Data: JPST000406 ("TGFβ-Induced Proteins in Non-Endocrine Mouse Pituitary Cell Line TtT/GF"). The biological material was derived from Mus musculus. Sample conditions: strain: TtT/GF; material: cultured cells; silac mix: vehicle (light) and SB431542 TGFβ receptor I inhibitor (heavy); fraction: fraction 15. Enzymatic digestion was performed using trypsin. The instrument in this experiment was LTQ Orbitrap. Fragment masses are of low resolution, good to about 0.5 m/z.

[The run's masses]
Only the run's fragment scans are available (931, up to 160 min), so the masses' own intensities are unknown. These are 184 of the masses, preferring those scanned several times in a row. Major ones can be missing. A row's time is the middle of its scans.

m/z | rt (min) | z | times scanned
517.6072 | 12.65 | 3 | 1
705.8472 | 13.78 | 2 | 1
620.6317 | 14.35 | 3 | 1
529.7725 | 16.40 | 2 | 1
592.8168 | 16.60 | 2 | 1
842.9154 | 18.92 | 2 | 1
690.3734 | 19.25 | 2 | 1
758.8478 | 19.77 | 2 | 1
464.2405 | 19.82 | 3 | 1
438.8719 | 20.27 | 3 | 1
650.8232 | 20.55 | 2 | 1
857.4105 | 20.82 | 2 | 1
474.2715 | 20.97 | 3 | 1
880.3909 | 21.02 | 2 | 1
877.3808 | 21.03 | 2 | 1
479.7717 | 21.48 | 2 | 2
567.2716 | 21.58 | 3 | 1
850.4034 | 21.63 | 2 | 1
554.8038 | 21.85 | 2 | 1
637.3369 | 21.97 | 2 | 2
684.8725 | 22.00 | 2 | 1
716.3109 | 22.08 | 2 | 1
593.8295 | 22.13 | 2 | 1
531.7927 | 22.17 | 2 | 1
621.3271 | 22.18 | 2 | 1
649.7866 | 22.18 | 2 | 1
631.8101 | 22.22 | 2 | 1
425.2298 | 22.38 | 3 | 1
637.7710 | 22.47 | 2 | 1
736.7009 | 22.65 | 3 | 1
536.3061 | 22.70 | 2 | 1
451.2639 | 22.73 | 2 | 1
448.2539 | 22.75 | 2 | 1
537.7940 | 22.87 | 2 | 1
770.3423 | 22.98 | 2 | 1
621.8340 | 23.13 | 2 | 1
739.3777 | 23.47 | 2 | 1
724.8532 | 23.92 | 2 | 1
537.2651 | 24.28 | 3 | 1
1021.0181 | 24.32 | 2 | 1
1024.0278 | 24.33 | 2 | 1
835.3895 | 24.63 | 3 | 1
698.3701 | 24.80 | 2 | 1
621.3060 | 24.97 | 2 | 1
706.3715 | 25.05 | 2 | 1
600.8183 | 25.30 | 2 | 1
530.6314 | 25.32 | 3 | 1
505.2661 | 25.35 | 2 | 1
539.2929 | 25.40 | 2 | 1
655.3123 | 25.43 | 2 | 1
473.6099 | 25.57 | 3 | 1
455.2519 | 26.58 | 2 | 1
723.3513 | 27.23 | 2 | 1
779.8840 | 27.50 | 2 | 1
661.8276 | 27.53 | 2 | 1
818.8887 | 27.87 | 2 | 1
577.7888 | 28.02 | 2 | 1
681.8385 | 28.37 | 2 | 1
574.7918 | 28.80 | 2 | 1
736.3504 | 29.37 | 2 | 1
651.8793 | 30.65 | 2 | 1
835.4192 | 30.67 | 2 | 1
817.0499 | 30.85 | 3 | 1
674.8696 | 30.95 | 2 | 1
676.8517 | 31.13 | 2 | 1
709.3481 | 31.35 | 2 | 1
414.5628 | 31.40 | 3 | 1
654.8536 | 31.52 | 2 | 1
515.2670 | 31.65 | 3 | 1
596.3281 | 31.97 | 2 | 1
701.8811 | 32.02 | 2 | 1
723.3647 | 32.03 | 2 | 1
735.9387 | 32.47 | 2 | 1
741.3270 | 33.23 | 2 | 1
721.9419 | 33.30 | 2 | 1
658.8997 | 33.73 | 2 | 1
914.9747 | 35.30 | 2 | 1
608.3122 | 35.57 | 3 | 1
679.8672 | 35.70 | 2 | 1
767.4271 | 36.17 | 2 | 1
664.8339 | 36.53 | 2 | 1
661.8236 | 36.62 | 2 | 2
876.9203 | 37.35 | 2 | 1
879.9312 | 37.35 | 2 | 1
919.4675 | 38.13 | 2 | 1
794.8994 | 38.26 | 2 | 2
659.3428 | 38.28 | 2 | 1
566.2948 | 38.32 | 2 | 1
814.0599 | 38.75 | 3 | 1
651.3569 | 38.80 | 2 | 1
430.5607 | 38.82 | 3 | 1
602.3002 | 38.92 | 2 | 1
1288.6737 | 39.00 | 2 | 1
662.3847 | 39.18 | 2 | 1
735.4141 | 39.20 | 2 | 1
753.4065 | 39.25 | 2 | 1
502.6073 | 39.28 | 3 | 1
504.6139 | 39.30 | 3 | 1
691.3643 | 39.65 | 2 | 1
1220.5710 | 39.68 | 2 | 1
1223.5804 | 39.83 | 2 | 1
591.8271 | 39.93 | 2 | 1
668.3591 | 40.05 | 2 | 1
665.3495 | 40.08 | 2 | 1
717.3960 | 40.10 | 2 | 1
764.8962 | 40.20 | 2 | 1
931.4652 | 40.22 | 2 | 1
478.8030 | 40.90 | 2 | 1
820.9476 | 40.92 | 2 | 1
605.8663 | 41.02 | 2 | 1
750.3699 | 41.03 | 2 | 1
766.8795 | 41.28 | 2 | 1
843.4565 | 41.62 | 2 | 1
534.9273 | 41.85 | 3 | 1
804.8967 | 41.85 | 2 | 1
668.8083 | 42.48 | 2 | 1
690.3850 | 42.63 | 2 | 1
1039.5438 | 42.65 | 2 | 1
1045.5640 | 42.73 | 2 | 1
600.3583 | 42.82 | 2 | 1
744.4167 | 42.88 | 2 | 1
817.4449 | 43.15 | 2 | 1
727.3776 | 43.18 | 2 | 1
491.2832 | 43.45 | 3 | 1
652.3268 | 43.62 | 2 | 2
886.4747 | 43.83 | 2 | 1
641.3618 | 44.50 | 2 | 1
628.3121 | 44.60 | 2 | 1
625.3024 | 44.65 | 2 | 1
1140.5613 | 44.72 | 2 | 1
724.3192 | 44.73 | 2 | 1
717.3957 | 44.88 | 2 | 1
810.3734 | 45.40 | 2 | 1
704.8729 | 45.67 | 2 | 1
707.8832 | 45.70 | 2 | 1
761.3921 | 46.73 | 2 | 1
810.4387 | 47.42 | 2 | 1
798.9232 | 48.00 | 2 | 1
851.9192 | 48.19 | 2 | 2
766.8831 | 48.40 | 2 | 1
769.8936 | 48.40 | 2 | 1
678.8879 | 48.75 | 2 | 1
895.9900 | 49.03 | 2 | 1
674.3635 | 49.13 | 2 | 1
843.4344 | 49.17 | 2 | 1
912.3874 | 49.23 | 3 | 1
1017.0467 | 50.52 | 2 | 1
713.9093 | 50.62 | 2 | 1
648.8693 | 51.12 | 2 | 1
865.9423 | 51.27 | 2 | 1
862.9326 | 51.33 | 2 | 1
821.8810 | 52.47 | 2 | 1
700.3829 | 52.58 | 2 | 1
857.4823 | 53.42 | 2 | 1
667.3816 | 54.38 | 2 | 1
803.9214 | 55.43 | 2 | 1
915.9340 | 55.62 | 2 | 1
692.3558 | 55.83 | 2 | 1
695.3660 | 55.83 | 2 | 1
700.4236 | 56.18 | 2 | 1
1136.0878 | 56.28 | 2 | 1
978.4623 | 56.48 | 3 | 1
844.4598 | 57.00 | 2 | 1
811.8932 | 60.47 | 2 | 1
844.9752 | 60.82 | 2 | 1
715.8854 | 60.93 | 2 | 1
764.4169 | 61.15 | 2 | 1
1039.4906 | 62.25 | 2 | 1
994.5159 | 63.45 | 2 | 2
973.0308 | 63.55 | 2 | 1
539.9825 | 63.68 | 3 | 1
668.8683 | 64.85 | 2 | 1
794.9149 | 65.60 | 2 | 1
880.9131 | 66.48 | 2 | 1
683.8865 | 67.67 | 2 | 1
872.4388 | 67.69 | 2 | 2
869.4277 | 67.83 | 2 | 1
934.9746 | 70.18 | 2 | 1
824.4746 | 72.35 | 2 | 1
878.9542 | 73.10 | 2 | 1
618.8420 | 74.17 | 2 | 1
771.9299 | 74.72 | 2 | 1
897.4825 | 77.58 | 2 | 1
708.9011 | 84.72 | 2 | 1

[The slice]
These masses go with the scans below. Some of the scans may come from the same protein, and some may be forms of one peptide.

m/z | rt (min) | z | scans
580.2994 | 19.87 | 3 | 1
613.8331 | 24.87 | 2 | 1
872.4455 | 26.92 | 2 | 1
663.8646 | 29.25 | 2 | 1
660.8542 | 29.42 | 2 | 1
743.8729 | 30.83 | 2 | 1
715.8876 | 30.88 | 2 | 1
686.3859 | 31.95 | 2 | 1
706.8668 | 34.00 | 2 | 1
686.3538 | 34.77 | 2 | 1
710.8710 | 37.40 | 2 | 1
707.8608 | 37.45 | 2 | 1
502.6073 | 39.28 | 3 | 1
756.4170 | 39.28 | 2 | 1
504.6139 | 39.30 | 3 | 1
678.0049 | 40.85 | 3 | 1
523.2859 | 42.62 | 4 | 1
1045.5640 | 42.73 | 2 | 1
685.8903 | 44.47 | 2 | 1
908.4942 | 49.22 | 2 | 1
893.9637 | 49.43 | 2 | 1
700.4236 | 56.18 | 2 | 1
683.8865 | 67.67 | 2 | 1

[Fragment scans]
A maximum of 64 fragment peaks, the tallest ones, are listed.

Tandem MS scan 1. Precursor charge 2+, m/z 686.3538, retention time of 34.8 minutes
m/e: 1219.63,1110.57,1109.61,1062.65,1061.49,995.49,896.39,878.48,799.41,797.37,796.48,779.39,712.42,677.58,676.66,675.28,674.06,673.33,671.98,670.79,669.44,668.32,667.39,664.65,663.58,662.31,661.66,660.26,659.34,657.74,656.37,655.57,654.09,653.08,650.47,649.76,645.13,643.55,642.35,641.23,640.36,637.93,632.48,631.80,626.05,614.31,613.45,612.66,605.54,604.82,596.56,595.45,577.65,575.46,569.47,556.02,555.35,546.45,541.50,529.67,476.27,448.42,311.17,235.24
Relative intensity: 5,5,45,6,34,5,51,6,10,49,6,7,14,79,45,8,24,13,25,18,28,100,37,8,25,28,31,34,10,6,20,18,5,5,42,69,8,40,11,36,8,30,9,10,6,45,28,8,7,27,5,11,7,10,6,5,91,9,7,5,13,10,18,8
Suggested sequence: YVGGVVHSFDGTK(+6)
Probability: 99%
Other candidates: n/a
Peak labels: 235.24: a2, 311.17: y3, 476.27: b5, 546.45: y11-H2O++, 555.35: y11++, 575.46: b6, 604.82: y12++, 660.26: y6, 677.58: precursor-H2O++, 712.42: b7, 779.39: y7-H2O, 797.37: y7, 799.41: b8, 878.48: y8-H2O, 896.39: y8, 995.49: y9, 1061.49: b10, 1062.65: b10 isotope, 1109.61: y11, 1110.57: y11 isotope, 1219.63: b12

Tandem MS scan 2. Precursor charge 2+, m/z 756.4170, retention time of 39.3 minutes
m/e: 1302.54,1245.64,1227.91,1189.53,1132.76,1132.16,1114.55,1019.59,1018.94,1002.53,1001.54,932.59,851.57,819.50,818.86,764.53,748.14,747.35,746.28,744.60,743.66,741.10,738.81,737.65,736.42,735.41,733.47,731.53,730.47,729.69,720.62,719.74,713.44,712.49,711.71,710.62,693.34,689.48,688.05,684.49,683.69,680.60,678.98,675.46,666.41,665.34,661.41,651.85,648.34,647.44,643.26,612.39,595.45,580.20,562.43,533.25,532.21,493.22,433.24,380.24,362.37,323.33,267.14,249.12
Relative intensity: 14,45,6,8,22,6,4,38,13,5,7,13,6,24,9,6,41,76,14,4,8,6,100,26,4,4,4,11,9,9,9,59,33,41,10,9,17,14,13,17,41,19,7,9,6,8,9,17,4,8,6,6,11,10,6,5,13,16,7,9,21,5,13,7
Suggested sequence: HELLSLASSNHLGK(+6)
Probability: 99%
Other candidates: n/a
Peak labels: 249.12: b2-H2O, 267.14: b2, 323.33: y3, 362.37: b3-H2O, 380.24: b3, 493.22: b4, 562.43: b5-H2O, 580.20: b5, 595.45: b11++, 643.26: y6-H2O, 651.85: b12++, 661.41: y6, 665.34: a6, 675.46: b6-H2O, 678.98: y13-H2O++, 680.60: b13++, 688.05: y13++, 693.34: b6, 746.28: b7-H2O, 747.35: precursor-H2O++, 764.53: b7, 819.50: y8, 851.57: b8, 932.59: y9, 1001.54: y10-H2O, 1019.59: y10, 1114.55: y11-H2O, 1132.76: y11, 1189.53: b11, 1245.64: y12, 1302.54: b12

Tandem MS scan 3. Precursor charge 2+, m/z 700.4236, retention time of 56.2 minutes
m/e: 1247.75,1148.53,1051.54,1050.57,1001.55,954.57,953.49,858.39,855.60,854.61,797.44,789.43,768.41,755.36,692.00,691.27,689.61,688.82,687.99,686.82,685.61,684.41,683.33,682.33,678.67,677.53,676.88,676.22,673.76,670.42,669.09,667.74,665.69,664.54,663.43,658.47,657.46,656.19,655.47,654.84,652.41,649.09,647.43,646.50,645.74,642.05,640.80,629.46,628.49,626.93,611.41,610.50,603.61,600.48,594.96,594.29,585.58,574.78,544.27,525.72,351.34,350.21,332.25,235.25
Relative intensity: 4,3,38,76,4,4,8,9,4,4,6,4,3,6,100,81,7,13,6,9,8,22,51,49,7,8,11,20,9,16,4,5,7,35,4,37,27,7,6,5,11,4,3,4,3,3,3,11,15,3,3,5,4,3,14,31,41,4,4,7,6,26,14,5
Suggested sequence: LVHPGVAEVVFVK(+6)
Probability: 98%
Other candidates: n/a
Peak labels: 235.25: y2-NH3, 332.25: b3-H2O, 350.21: b3, 351.34: b3 isotope, 585.58: y11-H2O++ or b6-H2O, 594.29: y11++, 646.50: a7, 691.27: precursor-H2O++, 797.44: y7, 953.49: y9, 954.57: y9 isotope, 1001.55: b10, 1050.57: y10, 1051.54: y10 isotope, 1148.53: b11, 1247.75: b12

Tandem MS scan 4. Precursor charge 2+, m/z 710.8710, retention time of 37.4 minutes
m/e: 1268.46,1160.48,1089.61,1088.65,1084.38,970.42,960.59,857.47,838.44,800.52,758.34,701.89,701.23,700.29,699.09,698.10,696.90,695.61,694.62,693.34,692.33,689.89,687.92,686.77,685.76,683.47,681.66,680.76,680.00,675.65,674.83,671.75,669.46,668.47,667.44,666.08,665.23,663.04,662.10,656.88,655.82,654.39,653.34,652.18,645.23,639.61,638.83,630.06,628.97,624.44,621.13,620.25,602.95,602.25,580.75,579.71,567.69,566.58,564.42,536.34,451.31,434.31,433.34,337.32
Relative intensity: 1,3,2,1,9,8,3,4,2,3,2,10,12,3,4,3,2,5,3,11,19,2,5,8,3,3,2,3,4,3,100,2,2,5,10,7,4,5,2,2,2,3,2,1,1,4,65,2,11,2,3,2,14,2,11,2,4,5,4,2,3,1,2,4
Suggested sequence: LFAEC(cam)HVINPSK(+6)
Probability: 99%
Other candidates: n/a
Peak labels: 337.32: y3, 451.31: y4, 564.42: y5, 580.75: y10++, 621.13: b5, 654.39: y11++, 701.89: precursor-H2O++, 758.34: b6, 800.52: y7, 857.47: b7, 960.59: y8, 970.42: b8, 1084.38: b9, 1089.61: y9, 1160.48: y10

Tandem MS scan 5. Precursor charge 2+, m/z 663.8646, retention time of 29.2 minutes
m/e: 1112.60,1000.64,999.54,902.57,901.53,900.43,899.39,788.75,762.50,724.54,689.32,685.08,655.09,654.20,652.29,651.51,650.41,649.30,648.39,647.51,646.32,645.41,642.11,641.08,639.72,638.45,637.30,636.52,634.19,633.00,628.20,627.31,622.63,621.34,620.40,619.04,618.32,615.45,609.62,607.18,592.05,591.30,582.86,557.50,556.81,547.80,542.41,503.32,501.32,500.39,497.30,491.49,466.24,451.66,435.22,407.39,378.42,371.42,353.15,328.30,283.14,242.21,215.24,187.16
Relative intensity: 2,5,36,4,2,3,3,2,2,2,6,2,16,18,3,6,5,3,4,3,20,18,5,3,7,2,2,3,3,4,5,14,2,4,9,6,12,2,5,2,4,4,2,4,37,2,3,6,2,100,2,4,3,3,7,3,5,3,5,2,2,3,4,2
Suggested sequence: TILPGGVADQHGR(+6)
Probability: 99%
Other candidates: n/a
Peak labels: 187.16: a2, 215.24: b2, 328.30: b3, 407.39: b4-H2O, 500.39: y10++, 503.32: y4, 556.81: y11++, 618.32: y5, 620.40: b7-H2O, 621.34: b7-H2O isotope, 638.45: b7, 689.32: y6, 902.57: y9, 999.54: y10, 1000.64: y10 isotope

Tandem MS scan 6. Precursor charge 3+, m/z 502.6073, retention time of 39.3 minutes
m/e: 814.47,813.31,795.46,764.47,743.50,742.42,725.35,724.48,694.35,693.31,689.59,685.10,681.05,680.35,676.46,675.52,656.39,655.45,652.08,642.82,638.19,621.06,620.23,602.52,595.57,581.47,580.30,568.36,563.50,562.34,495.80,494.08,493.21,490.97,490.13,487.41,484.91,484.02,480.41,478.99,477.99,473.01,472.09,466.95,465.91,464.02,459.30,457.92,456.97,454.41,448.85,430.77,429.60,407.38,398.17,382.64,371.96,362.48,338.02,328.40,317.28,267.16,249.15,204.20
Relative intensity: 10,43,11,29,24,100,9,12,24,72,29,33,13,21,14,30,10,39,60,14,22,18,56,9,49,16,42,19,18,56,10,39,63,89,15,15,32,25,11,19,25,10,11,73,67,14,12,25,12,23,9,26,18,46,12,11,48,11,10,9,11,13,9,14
Compared with scan 2, this peptide measures about 6.02 Da lighter. Recurring here: scan 2's b2, b4, b5, b6, b7, b11++, b12++ and b13++. Moved by the same mass, divided by the ion's charge: that scan's y3 to 317.28, y6 to 655.45, y8 to 813.31, y13++ to 685.10.
Suggested sequence: HELLSLASSNHLGK
Probability: 99%
Other candidates: n/a
Peak labels: 204.20: y2, 249.15: b2-H2O, 267.16: b2, 317.28: y3, 371.96: y7++, 382.64: b7++, 407.38: y8++, 454.41: y4, 464.02: y9++, 493.21: b4, 562.34: b5-H2O, 563.50: b5-H2O isotope, 568.36: y5, 580.30: b5, 581.47: b5 isotope, 595.57: b11++, 620.23: y12++, 652.08: b12++, 655.45: y6, 656.39: y6 isotope, 680.35: b13++, 685.10: y13++, 693.31: b6, 694.35: b6 isotope, 742.42: y7, 743.50: y7 isotope, 764.47: b7, 813.31: y8, 814.47: y8 isotope

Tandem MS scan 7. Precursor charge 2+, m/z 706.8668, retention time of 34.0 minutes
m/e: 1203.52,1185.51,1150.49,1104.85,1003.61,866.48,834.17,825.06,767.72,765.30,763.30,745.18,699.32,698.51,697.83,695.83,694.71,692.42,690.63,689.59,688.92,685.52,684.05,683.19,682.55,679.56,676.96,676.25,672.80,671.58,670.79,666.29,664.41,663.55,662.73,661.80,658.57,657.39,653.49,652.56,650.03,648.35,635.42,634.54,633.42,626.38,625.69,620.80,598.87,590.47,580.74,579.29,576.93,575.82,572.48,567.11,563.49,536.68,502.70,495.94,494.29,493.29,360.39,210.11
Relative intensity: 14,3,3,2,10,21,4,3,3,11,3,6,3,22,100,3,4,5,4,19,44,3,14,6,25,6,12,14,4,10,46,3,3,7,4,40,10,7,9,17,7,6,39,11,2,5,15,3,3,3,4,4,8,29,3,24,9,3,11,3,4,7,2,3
Suggested sequence: VYFHTDAAQAVGK(+6)
Probability: 99%
Other candidates: n/a
Peak labels: 210.11: y2, 502.70: y10++, 575.82: y11++, 579.29: y6, 633.42: y7-NH3, 648.35: b5, 657.39: y12++, 697.83: precursor-H2O++, 745.18: b6-H2O, 763.30: b6, 765.30: y8, 834.17: b7, 866.48: y9, 1003.61: y10, 1150.49: y11, 1185.51: b11-H2O, 1203.52: b11

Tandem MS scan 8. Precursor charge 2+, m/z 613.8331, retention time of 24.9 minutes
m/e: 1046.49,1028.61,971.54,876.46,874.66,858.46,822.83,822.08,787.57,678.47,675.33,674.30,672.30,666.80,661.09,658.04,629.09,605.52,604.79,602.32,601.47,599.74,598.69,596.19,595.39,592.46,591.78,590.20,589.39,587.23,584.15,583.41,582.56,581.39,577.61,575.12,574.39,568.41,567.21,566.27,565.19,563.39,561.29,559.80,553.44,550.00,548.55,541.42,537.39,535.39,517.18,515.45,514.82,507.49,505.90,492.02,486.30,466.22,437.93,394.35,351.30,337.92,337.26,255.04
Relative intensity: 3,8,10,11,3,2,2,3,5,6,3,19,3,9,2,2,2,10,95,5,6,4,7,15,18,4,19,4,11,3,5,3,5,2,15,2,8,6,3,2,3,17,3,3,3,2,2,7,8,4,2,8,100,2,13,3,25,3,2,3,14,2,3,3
Suggested sequence: TPGPSLHADAVR(+6)
Probability: 99%
Other candidates: n/a
Peak labels: 351.30: y3, 466.22: y4, 486.30: y9++, 505.90: y10-H2O++, 514.82: y10++, 535.39: b6-H2O, 537.39: y5, 553.44: b6, 563.39: y11++, 604.79: precursor-H2O++, 672.30: b7-H2O, 674.30: y6, 675.33: y6 isotope, 787.57: y7, 858.46: b9-H2O, 874.66: y8, 876.46: b9, 971.54: y9, 1028.61: y10, 1046.49: b11

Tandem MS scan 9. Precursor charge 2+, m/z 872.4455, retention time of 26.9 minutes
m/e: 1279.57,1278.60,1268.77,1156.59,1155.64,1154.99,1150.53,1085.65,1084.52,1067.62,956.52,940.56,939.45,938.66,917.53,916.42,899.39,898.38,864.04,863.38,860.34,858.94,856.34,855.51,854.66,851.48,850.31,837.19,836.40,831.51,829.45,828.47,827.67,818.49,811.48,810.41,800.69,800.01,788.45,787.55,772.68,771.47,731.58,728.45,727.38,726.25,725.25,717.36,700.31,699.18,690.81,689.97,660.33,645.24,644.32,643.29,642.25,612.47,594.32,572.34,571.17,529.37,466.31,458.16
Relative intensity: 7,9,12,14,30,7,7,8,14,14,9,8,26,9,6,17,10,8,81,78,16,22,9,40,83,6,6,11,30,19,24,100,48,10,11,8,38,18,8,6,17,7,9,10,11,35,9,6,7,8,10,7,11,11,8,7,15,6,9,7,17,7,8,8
Suggested sequence: EAFQLAQQPHQNQAK(+6)
Probability: 99%
Other candidates: n/a
Peak labels: 458.16: b4-H2O, 466.31: y4, 571.17: b5-H2O, 594.32: y5, 642.25: b6-H2O, 660.33: b6, 699.18: y12++, 731.58: y6, 771.47: b7-NH3, 772.68: y13++, 788.45: b7, 810.41: y7-H2O, 811.48: y7-NH3, 828.47: y7, 829.45: y7 isotope, 863.38: precursor-H2O++, 898.38: b8-H2O, 899.39: b8-NH3, 916.42: b8, 917.53: b8 isotope, 939.45: y8-NH3, 940.56: y8-NH3 isotope, 956.52: y8, 1067.62: y9-NH3, 1084.52: y9, 1085.65: y9 isotope, 1150.53: b10, 1155.64: y10, 1156.59: y10 isotope, 1268.77: y11, 1278.60: b11, 1279.57: b11 isotope

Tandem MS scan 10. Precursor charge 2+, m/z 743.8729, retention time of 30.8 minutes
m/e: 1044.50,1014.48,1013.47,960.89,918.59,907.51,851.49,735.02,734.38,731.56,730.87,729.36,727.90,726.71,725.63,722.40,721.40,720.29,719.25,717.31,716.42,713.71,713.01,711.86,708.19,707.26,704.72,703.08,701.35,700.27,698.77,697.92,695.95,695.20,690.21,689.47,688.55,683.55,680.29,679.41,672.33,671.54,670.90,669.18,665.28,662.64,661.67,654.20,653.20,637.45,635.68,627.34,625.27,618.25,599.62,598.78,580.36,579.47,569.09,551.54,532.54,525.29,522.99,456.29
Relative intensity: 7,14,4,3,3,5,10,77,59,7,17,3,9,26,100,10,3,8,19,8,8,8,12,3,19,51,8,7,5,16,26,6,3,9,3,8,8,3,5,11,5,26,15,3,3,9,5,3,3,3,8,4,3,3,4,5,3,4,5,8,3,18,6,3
Suggested sequence: ESQQYYHSLAVR(+6)
Probability: 99%
Other candidates: n/a
Peak labels: 456.29: b4-NH3, 551.54: y5, 618.25: b5-H2O, 679.41: y11++, 688.55: y6, 735.02: precursor-H2O++, 851.49: y7, 1014.48: y8

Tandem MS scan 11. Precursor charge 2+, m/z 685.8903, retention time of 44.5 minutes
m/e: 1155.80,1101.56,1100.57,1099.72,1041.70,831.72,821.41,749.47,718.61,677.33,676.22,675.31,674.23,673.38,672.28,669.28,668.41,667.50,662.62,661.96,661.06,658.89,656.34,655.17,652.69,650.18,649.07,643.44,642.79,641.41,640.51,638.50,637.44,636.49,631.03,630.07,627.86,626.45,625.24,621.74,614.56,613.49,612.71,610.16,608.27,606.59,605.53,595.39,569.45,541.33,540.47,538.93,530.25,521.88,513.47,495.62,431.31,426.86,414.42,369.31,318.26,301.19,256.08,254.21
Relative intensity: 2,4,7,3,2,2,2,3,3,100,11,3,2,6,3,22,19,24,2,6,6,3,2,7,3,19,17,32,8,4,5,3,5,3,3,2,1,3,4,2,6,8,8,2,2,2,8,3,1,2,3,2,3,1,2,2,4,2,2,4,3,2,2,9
Suggested sequence: QSNPLLIHVDTK(+6)
Probability: 99%
Other candidates: n/a
Peak labels: 254.21: y2, 369.31: y3, 540.47: b5, 605.53: y5, 606.59: y5 isotope, 636.49: b6-NH3, 677.33: precursor-H2O++, 718.61: y6, 749.47: b7-NH3, 831.72: y7, 1041.70: y9, 1099.72: b10-H2O, 1100.57: b10-NH3, 1101.56: b10-NH3 isotope

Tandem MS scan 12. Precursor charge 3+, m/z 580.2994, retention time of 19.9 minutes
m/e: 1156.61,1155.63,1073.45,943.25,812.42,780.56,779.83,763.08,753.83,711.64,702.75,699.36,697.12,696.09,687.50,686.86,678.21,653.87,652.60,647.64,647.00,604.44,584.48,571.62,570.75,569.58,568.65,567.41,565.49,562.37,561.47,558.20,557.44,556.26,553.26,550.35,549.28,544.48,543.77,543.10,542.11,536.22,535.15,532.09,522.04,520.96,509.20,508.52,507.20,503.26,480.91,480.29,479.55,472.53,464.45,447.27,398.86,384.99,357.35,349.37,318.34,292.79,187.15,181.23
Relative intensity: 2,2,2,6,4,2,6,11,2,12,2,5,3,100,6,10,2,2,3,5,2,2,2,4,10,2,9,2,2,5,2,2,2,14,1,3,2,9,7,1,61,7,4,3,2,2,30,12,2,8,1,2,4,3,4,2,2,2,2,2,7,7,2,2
Suggested sequence: DVK(+6)PHNVMIDHEHR(+6)
Probability: 99%
Other candidates: n/a
Peak labels: 318.34: y2, 472.53: y7++, 509.20: y12+++, 542.11: y13+++, 570.75: y9-NH3++, 584.48: y4, 647.00: b11++, 686.86: y11-H2O++, 696.09: y11++, 699.36: y5, 711.64: b12++, 763.08: y12++, 779.83: b13++, 1155.63: b10

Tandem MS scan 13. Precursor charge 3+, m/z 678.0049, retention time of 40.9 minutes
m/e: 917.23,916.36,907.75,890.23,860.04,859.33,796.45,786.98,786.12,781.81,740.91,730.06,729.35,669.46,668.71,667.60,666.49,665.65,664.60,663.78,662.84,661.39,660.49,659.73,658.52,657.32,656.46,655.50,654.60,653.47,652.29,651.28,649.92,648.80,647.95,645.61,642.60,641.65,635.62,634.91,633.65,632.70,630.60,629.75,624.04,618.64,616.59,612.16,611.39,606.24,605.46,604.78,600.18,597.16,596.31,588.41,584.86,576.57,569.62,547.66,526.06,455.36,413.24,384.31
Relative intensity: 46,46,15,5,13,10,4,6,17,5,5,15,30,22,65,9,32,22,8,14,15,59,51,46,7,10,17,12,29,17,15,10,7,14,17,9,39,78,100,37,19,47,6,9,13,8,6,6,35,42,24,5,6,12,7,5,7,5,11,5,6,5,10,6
Suggested sequence: SINFLHQVC(cam)HDQTPTTK(+6)
Probability: 99%
Other candidates: n/a
Peak labels: 597.16: y10++, 611.39: y15+++, 729.35: y12++, 786.12: y13++, 796.45: y7, 859.33: y14++, 916.36: y15++

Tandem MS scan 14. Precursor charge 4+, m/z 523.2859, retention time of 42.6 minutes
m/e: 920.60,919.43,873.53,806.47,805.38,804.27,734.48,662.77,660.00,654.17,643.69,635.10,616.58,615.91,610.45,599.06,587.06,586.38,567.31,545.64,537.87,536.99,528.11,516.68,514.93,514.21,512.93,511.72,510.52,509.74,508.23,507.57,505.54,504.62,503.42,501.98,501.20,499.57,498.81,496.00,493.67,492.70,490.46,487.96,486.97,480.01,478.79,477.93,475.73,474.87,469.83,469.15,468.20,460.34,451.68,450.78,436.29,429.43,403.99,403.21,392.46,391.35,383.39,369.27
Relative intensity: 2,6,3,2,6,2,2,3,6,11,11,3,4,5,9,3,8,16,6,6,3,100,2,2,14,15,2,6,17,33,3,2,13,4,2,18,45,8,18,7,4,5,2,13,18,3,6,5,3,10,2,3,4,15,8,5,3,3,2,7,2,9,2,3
Suggested sequence: IMR(+6)PDDANVAGNVHGGTILK(+6)
Probability: 99%
Other candidates: n/a
Peak labels: 391.35: y12+++, 460.34: b8++, 501.20: y10++, 509.74: b9++, 536.99: y11++, 586.38: y12++, 643.69: y13++, 805.38: b7, 806.47: b7 isotope, 919.43: b8, 920.60: b8 isotope

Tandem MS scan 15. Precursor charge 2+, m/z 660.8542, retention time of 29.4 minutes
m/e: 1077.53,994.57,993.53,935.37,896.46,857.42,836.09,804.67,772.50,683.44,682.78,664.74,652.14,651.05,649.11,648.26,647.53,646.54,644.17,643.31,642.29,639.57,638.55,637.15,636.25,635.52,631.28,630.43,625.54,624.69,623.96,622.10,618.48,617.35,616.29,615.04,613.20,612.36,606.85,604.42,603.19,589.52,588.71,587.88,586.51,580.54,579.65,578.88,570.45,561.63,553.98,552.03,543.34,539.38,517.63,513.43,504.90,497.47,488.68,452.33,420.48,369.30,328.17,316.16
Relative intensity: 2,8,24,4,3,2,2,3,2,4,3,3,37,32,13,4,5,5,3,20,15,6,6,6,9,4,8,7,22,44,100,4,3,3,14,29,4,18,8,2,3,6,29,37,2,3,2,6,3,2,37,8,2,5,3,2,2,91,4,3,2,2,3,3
Compared with scan 5, this peptide measures about 6.02 Da lighter. Recurring here: scan 5's b3 and b7. Shifted by that mass, divided by the ion's charge: that scan's y5 to 612.36, y6 to 683.44, y9 to 896.46, y10 to 993.53, y11++ to 553.98.
Suggested sequence: TILPGGVADQHGR
Probability: 98%
Other candidates: n/a
Peak labels: 328.17: b3, 369.30: y3, 497.47: y4 or y10++, 539.38: b6, 553.98: y11++, 612.36: y5, 613.20: y5 isotope, 638.55: b7, 652.14: precursor-H2O++, 683.44: y6, 896.46: y9, 993.53: y10, 994.57: y10 isotope

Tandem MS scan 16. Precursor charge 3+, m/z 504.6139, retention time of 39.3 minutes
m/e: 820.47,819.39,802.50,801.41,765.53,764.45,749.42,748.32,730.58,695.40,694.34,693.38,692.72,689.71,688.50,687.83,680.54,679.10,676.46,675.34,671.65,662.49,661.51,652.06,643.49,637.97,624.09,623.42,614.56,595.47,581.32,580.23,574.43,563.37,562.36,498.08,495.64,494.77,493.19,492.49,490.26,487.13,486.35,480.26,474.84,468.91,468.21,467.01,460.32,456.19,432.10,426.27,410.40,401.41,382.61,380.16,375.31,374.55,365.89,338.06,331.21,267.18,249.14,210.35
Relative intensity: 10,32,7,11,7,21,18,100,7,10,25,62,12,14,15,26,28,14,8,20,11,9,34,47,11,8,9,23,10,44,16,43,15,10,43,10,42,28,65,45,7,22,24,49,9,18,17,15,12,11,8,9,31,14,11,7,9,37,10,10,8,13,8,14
The same neutral mass as scan 2, at another charge and at about the same time. Shared peaks include that scan's b6, b7, b11++, b12++, b13++, y6, y8 and y13++.
Suggested sequence: HELLSLASSNHLGK(+6)
Probability: 99%
Other candidates: n/a
Peak labels: 249.14: b2-H2O, 331.21: y6++, 374.55: y7++, 380.16: b3, 382.61: b7++, 410.40: y8++, 426.27: b8++, 460.32: y4, 467.01: y9++, 493.19: b4, 574.43: y5, 580.23: b5, 581.32: b5 isotope, 595.47: b11++, 623.42: y12++, 652.06: b12++, 661.51: y6, 662.49: y6 isotope, 675.34: b6-H2O, 676.46: b6-H2O isotope, 680.54: b13++, 687.83: y13++, 693.38: b6, 694.34: b6 isotope, 748.32: y7, 749.42: y7 isotope, 764.45: b7, 765.53: b7 isotope, 819.39: y8, 820.47: y8 isotope

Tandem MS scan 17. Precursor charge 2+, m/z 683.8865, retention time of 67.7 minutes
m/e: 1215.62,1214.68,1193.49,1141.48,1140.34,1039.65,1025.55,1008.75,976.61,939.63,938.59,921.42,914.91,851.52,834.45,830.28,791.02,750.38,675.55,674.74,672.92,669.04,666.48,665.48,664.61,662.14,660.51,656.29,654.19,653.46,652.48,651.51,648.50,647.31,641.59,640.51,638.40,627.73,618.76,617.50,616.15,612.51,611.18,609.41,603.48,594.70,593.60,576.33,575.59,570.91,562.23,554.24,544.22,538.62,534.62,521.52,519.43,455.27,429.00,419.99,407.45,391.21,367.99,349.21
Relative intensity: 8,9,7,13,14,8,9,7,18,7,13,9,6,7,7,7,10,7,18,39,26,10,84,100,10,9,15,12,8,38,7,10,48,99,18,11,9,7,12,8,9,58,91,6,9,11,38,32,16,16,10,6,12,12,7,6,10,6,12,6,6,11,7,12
Suggested sequence: LLDSSTVTHLFK(+6)
Probability: 90%
Other candidates: n/a
Peak labels: 429.00: b4, 570.91: y10++, 674.74: precursor-H2O++, 750.38: y6, 834.45: y7-NH3, 851.52: y7, 921.42: y8-NH3, 938.59: y8, 939.63: y8 isotope, 1025.55: y9, 1140.34: y10, 1141.48: y10 isotope

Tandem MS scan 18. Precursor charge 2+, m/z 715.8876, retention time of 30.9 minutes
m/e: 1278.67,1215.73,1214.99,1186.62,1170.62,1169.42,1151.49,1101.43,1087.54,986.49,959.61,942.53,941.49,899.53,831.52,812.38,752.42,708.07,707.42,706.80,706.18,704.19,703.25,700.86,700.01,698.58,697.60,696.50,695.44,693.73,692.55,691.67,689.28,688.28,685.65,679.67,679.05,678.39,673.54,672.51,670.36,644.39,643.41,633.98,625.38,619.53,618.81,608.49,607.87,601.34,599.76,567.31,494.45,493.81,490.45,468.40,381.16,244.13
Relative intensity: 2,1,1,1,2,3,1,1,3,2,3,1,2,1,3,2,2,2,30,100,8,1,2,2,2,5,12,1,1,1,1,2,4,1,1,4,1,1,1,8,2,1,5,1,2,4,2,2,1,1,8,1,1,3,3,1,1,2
Suggested sequence: SQQQQLVESLHK(+6)
Probability: 99%
Other candidates: n/a
Peak labels: 490.45: y4, 599.76: y10-H2O++ or y10-NH3++, 608.49: y10++, 619.53: y5, 672.51: y11++, 706.80: precursor-H2O++, 812.38: b7, 831.52: y7, 959.61: y8, 1087.54: y9, 1278.67: b11

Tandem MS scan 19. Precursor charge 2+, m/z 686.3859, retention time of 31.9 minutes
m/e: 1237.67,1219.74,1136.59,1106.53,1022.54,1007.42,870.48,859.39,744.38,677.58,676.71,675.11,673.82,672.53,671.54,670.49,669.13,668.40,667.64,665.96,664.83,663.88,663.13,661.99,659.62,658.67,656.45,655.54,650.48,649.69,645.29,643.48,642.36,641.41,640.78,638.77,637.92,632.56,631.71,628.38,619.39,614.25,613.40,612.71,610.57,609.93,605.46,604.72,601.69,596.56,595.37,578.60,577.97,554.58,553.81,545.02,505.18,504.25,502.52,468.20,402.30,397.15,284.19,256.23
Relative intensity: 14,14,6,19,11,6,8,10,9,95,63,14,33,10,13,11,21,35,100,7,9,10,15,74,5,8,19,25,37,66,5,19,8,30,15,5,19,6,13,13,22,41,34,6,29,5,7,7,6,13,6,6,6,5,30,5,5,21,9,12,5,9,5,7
Suggested sequence: K(+6)TNYDIEHVIK(+6)
Probability: 99%
Other candidates: n/a
Peak labels: 502.52: y4, 504.25: b8++, 553.81: b9++, 610.57: b10++ or y10-H2O++, 619.39: y10++, 628.38: b5, 677.58: precursor-H2O++, 744.38: y6, 859.39: y7, 870.48: b7, 1007.42: b8, 1022.54: y8, 1106.53: b9, 1136.59: y9, 1219.74: b10, 1237.67: y10

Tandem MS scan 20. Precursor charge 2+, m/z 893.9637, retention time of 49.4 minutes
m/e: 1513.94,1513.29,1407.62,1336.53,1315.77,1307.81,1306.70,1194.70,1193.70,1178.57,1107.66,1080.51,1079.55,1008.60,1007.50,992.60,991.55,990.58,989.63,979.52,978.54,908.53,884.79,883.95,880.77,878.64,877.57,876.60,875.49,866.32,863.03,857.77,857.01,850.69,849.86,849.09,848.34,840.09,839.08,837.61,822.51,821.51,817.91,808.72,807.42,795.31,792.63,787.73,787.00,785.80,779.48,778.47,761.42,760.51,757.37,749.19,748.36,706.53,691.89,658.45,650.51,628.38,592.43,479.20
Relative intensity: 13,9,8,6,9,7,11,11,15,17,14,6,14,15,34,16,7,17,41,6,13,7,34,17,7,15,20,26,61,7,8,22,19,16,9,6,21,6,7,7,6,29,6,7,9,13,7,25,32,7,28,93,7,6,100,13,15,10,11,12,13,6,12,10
Suggested sequence: LC(cam)PTHADSLNNLANIK(+6)
Probability: 99%
Other candidates: n/a
Peak labels: 658.45: y12++, 757.37: y14++, 761.42: b14++, 792.63: y7, 795.31: b7, 817.91: b15++, 837.61: y15++, 884.79: precursor-H2O++, 992.60: y9, 1107.66: y10, 1178.57: y11, 1315.77: y12, 1336.53: b12, 1407.62: b13, 1513.94: y14

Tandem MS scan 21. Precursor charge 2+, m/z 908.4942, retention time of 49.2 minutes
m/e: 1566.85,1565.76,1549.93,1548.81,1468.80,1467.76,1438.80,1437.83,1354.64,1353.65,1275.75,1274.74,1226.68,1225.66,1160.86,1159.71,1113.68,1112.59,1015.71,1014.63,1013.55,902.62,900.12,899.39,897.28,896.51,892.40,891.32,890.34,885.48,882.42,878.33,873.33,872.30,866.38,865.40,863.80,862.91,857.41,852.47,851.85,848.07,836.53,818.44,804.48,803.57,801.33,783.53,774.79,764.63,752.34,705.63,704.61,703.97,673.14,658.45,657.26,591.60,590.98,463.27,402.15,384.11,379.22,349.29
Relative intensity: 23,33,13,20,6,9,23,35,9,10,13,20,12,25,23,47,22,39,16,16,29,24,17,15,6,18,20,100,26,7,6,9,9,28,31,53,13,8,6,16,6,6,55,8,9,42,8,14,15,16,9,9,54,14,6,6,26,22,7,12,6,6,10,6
Suggested sequence: LHQYDGSIVVIQNPAR(+6)
Probability: 99%
Other candidates: n/a
Peak labels: 349.29: y3, 379.22: b3, 463.27: y4, 657.26: b5, 658.45: b5 isotope, 704.61: y6, 705.63: y6 isotope, 801.33: b7, 803.57: y7, 804.48: y7 isotope, 818.44: b15++, 851.85: y15++, 885.48: y8-NH3, 896.51: b8-H2O, 899.39: precursor-H2O++, 902.62: y8, 1013.55: b9, 1014.63: b9 isotope, 1015.71: y9, 1112.59: b10, 1113.68: b10 isotope, 1159.71: y11, 1160.86: y11 isotope, 1225.66: b11, 1226.68: b11 isotope, 1274.74: y12, 1275.75: y12 isotope, 1353.65: b12, 1354.64: b12 isotope, 1437.83: y13, 1438.80: y13 isotope, 1467.76: b13, 1468.80: b13 isotope, 1548.81: y14-NH3, 1549.93: y14-NH3 isotope, 1565.76: y14, 1566.85: y14 isotope

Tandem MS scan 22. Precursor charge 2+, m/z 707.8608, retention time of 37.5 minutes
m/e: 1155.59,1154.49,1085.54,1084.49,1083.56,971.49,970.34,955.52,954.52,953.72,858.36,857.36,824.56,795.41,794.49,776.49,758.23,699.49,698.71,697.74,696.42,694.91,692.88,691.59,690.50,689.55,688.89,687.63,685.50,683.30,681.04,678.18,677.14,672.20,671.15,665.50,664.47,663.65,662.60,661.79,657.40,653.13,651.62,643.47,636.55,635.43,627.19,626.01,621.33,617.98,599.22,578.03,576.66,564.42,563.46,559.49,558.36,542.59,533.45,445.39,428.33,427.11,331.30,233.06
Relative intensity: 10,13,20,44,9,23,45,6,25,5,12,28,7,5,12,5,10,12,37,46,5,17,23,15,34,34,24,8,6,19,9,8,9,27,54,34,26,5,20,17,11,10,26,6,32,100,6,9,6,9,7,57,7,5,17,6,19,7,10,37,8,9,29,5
Against scan 4, the neutral mass is about 6.02 Da lighter. Recurring here: scan 4's b5, b6, b7, b8 and b9. Moved by the same mass: scan 4's y3 to 331.30, y4 to 445.39, y5 to 558.36, y7 to 794.49, y8 to 954.52.
Suggested sequence: LFAEC(cam)HVINPSK
Probability: 99%
Other candidates: n/a
Peak labels: 233.06: a2, 331.30: y3, 445.39: y4, 558.36: y5, 559.49: y5 isotope, 578.03: y10++, 621.33: b5, 651.62: y11++, 657.40: y6, 758.23: b6, 776.49: y7-H2O, 794.49: y7, 795.41: y7 isotope, 857.36: b7, 858.36: b7 isotope, 954.52: y8, 955.52: y8 isotope, 970.34: b8, 971.49: b8 isotope, 1083.56: y9, 1084.49: b9, 1085.54: b9 isotope, 1154.49: y10, 1155.59: y10 isotope

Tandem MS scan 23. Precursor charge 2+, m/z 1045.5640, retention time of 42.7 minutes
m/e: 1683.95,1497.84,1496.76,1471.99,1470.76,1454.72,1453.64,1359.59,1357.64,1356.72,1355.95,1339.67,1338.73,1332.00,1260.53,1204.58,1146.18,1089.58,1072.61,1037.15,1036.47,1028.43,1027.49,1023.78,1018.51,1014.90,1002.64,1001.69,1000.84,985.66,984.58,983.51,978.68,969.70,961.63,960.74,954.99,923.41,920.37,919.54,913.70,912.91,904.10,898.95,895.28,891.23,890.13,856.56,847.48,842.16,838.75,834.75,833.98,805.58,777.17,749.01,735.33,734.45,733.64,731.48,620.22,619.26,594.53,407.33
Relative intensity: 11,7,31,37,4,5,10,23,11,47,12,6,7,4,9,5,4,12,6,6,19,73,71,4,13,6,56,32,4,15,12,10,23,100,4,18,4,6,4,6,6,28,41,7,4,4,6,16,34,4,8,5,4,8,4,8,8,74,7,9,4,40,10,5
Suggested sequence: IMR(+6)PDDANVAGNVHGGTILK(+6)
Probability: 99%
Other candidates: n/a
Peak labels: 407.33: b3, 594.53: y6, 619.26: b5, 620.22: b5 isotope, 731.48: y7, 734.45: b6, 735.33: b6 isotope, 749.01: b14++, 805.58: b7, 856.56: b17++, 912.91: b18++, 919.54: b8, 920.37: b8 isotope, 960.74: b19-H2O++, 969.70: b19++, 983.51: y10-H2O, 984.58: y10-NH3, 1001.69: y10, 1018.51: b9, 1036.47: precursor-H2O++, 1089.58: b10, 1260.53: b12, 1338.73: y14-H2O, 1356.72: y14, 1357.64: y14 isotope, 1359.59: b13, 1471.99: y15, 1496.76: b14, 1497.84: b14 isotope, 1683.95: y17

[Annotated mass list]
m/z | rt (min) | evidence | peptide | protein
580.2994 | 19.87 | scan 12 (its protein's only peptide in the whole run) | DVK(+6)PHNVMIDHEHR(+6) | Csnk2a1 (rests on one peptide)
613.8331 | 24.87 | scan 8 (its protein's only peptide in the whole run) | TPGPSLHADAVR(+6) | Pcdhgc3 (rests on one peptide)
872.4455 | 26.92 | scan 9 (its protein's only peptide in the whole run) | EAFQLAQQPHQNQAK(+6) | Ncapg (rests on one peptide)
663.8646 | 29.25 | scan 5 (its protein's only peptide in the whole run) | TILPGGVADQHGR(+6) | Mpdz (rests on one peptide)
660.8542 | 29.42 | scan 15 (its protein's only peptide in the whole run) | TILPGGVADQHGR | Mpdz (rests on one peptide)
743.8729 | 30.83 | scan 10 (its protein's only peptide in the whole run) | ESQQYYHSLAVR(+6) | Peak1 (rests on one peptide)
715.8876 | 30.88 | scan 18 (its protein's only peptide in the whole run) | SQQQQLVESLHK(+6) | Nup54 (rests on one peptide)
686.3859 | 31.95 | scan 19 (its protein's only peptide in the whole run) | K(+6)TNYDIEHVIK(+6) | Anxa6 (rests on one peptide)
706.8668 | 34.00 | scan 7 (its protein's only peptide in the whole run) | VYFHTDAAQAVGK(+6) | Nfs1 (rests on one peptide)
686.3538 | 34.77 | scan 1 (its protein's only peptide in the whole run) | YVGGVVHSFDGTK(+6) | Tatdn1 (rests on one peptide)
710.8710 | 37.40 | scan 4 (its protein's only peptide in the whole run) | LFAEC(cam)HVINPSK(+6) | Arih1 (rests on one peptide)
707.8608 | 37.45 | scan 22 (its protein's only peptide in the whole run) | LFAEC(cam)HVINPSK | Arih1 (rests on one peptide)
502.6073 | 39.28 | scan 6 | HELLSLASSNHLGK | Eif3h
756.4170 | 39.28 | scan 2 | HELLSLASSNHLGK(+6) | Eif3h
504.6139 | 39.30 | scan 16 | HELLSLASSNHLGK(+6) | Eif3h
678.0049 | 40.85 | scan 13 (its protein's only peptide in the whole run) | SINFLHQVC(cam)HDQTPTTK(+6) | Tubgcp3 (rests on one peptide)
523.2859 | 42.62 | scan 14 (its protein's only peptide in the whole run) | IMR(+6)PDDANVAGNVHGGTILK(+6) | Acot7 (rests on one peptide)
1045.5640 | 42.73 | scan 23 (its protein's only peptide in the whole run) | IMR(+6)PDDANVAGNVHGGTILK(+6) | Acot7 (rests on one peptide)
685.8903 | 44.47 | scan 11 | QSNPLLIHVDTK(+6) | Prep
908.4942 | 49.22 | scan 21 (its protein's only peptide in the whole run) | LHQYDGSIVVIQNPAR(+6) | Cadm4 (rests on one peptide)
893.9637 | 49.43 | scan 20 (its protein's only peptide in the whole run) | LC(cam)PTHADSLNNLANIK(+6) | Ogt (rests on one peptide)
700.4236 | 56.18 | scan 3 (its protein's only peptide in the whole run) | LVHPGVAEVVFVK(+6) | Poldip3 (rests on one peptide)
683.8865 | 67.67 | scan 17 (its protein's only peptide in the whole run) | LLDSSTVTHLFK(+6) | Psma6 (rests on one peptide)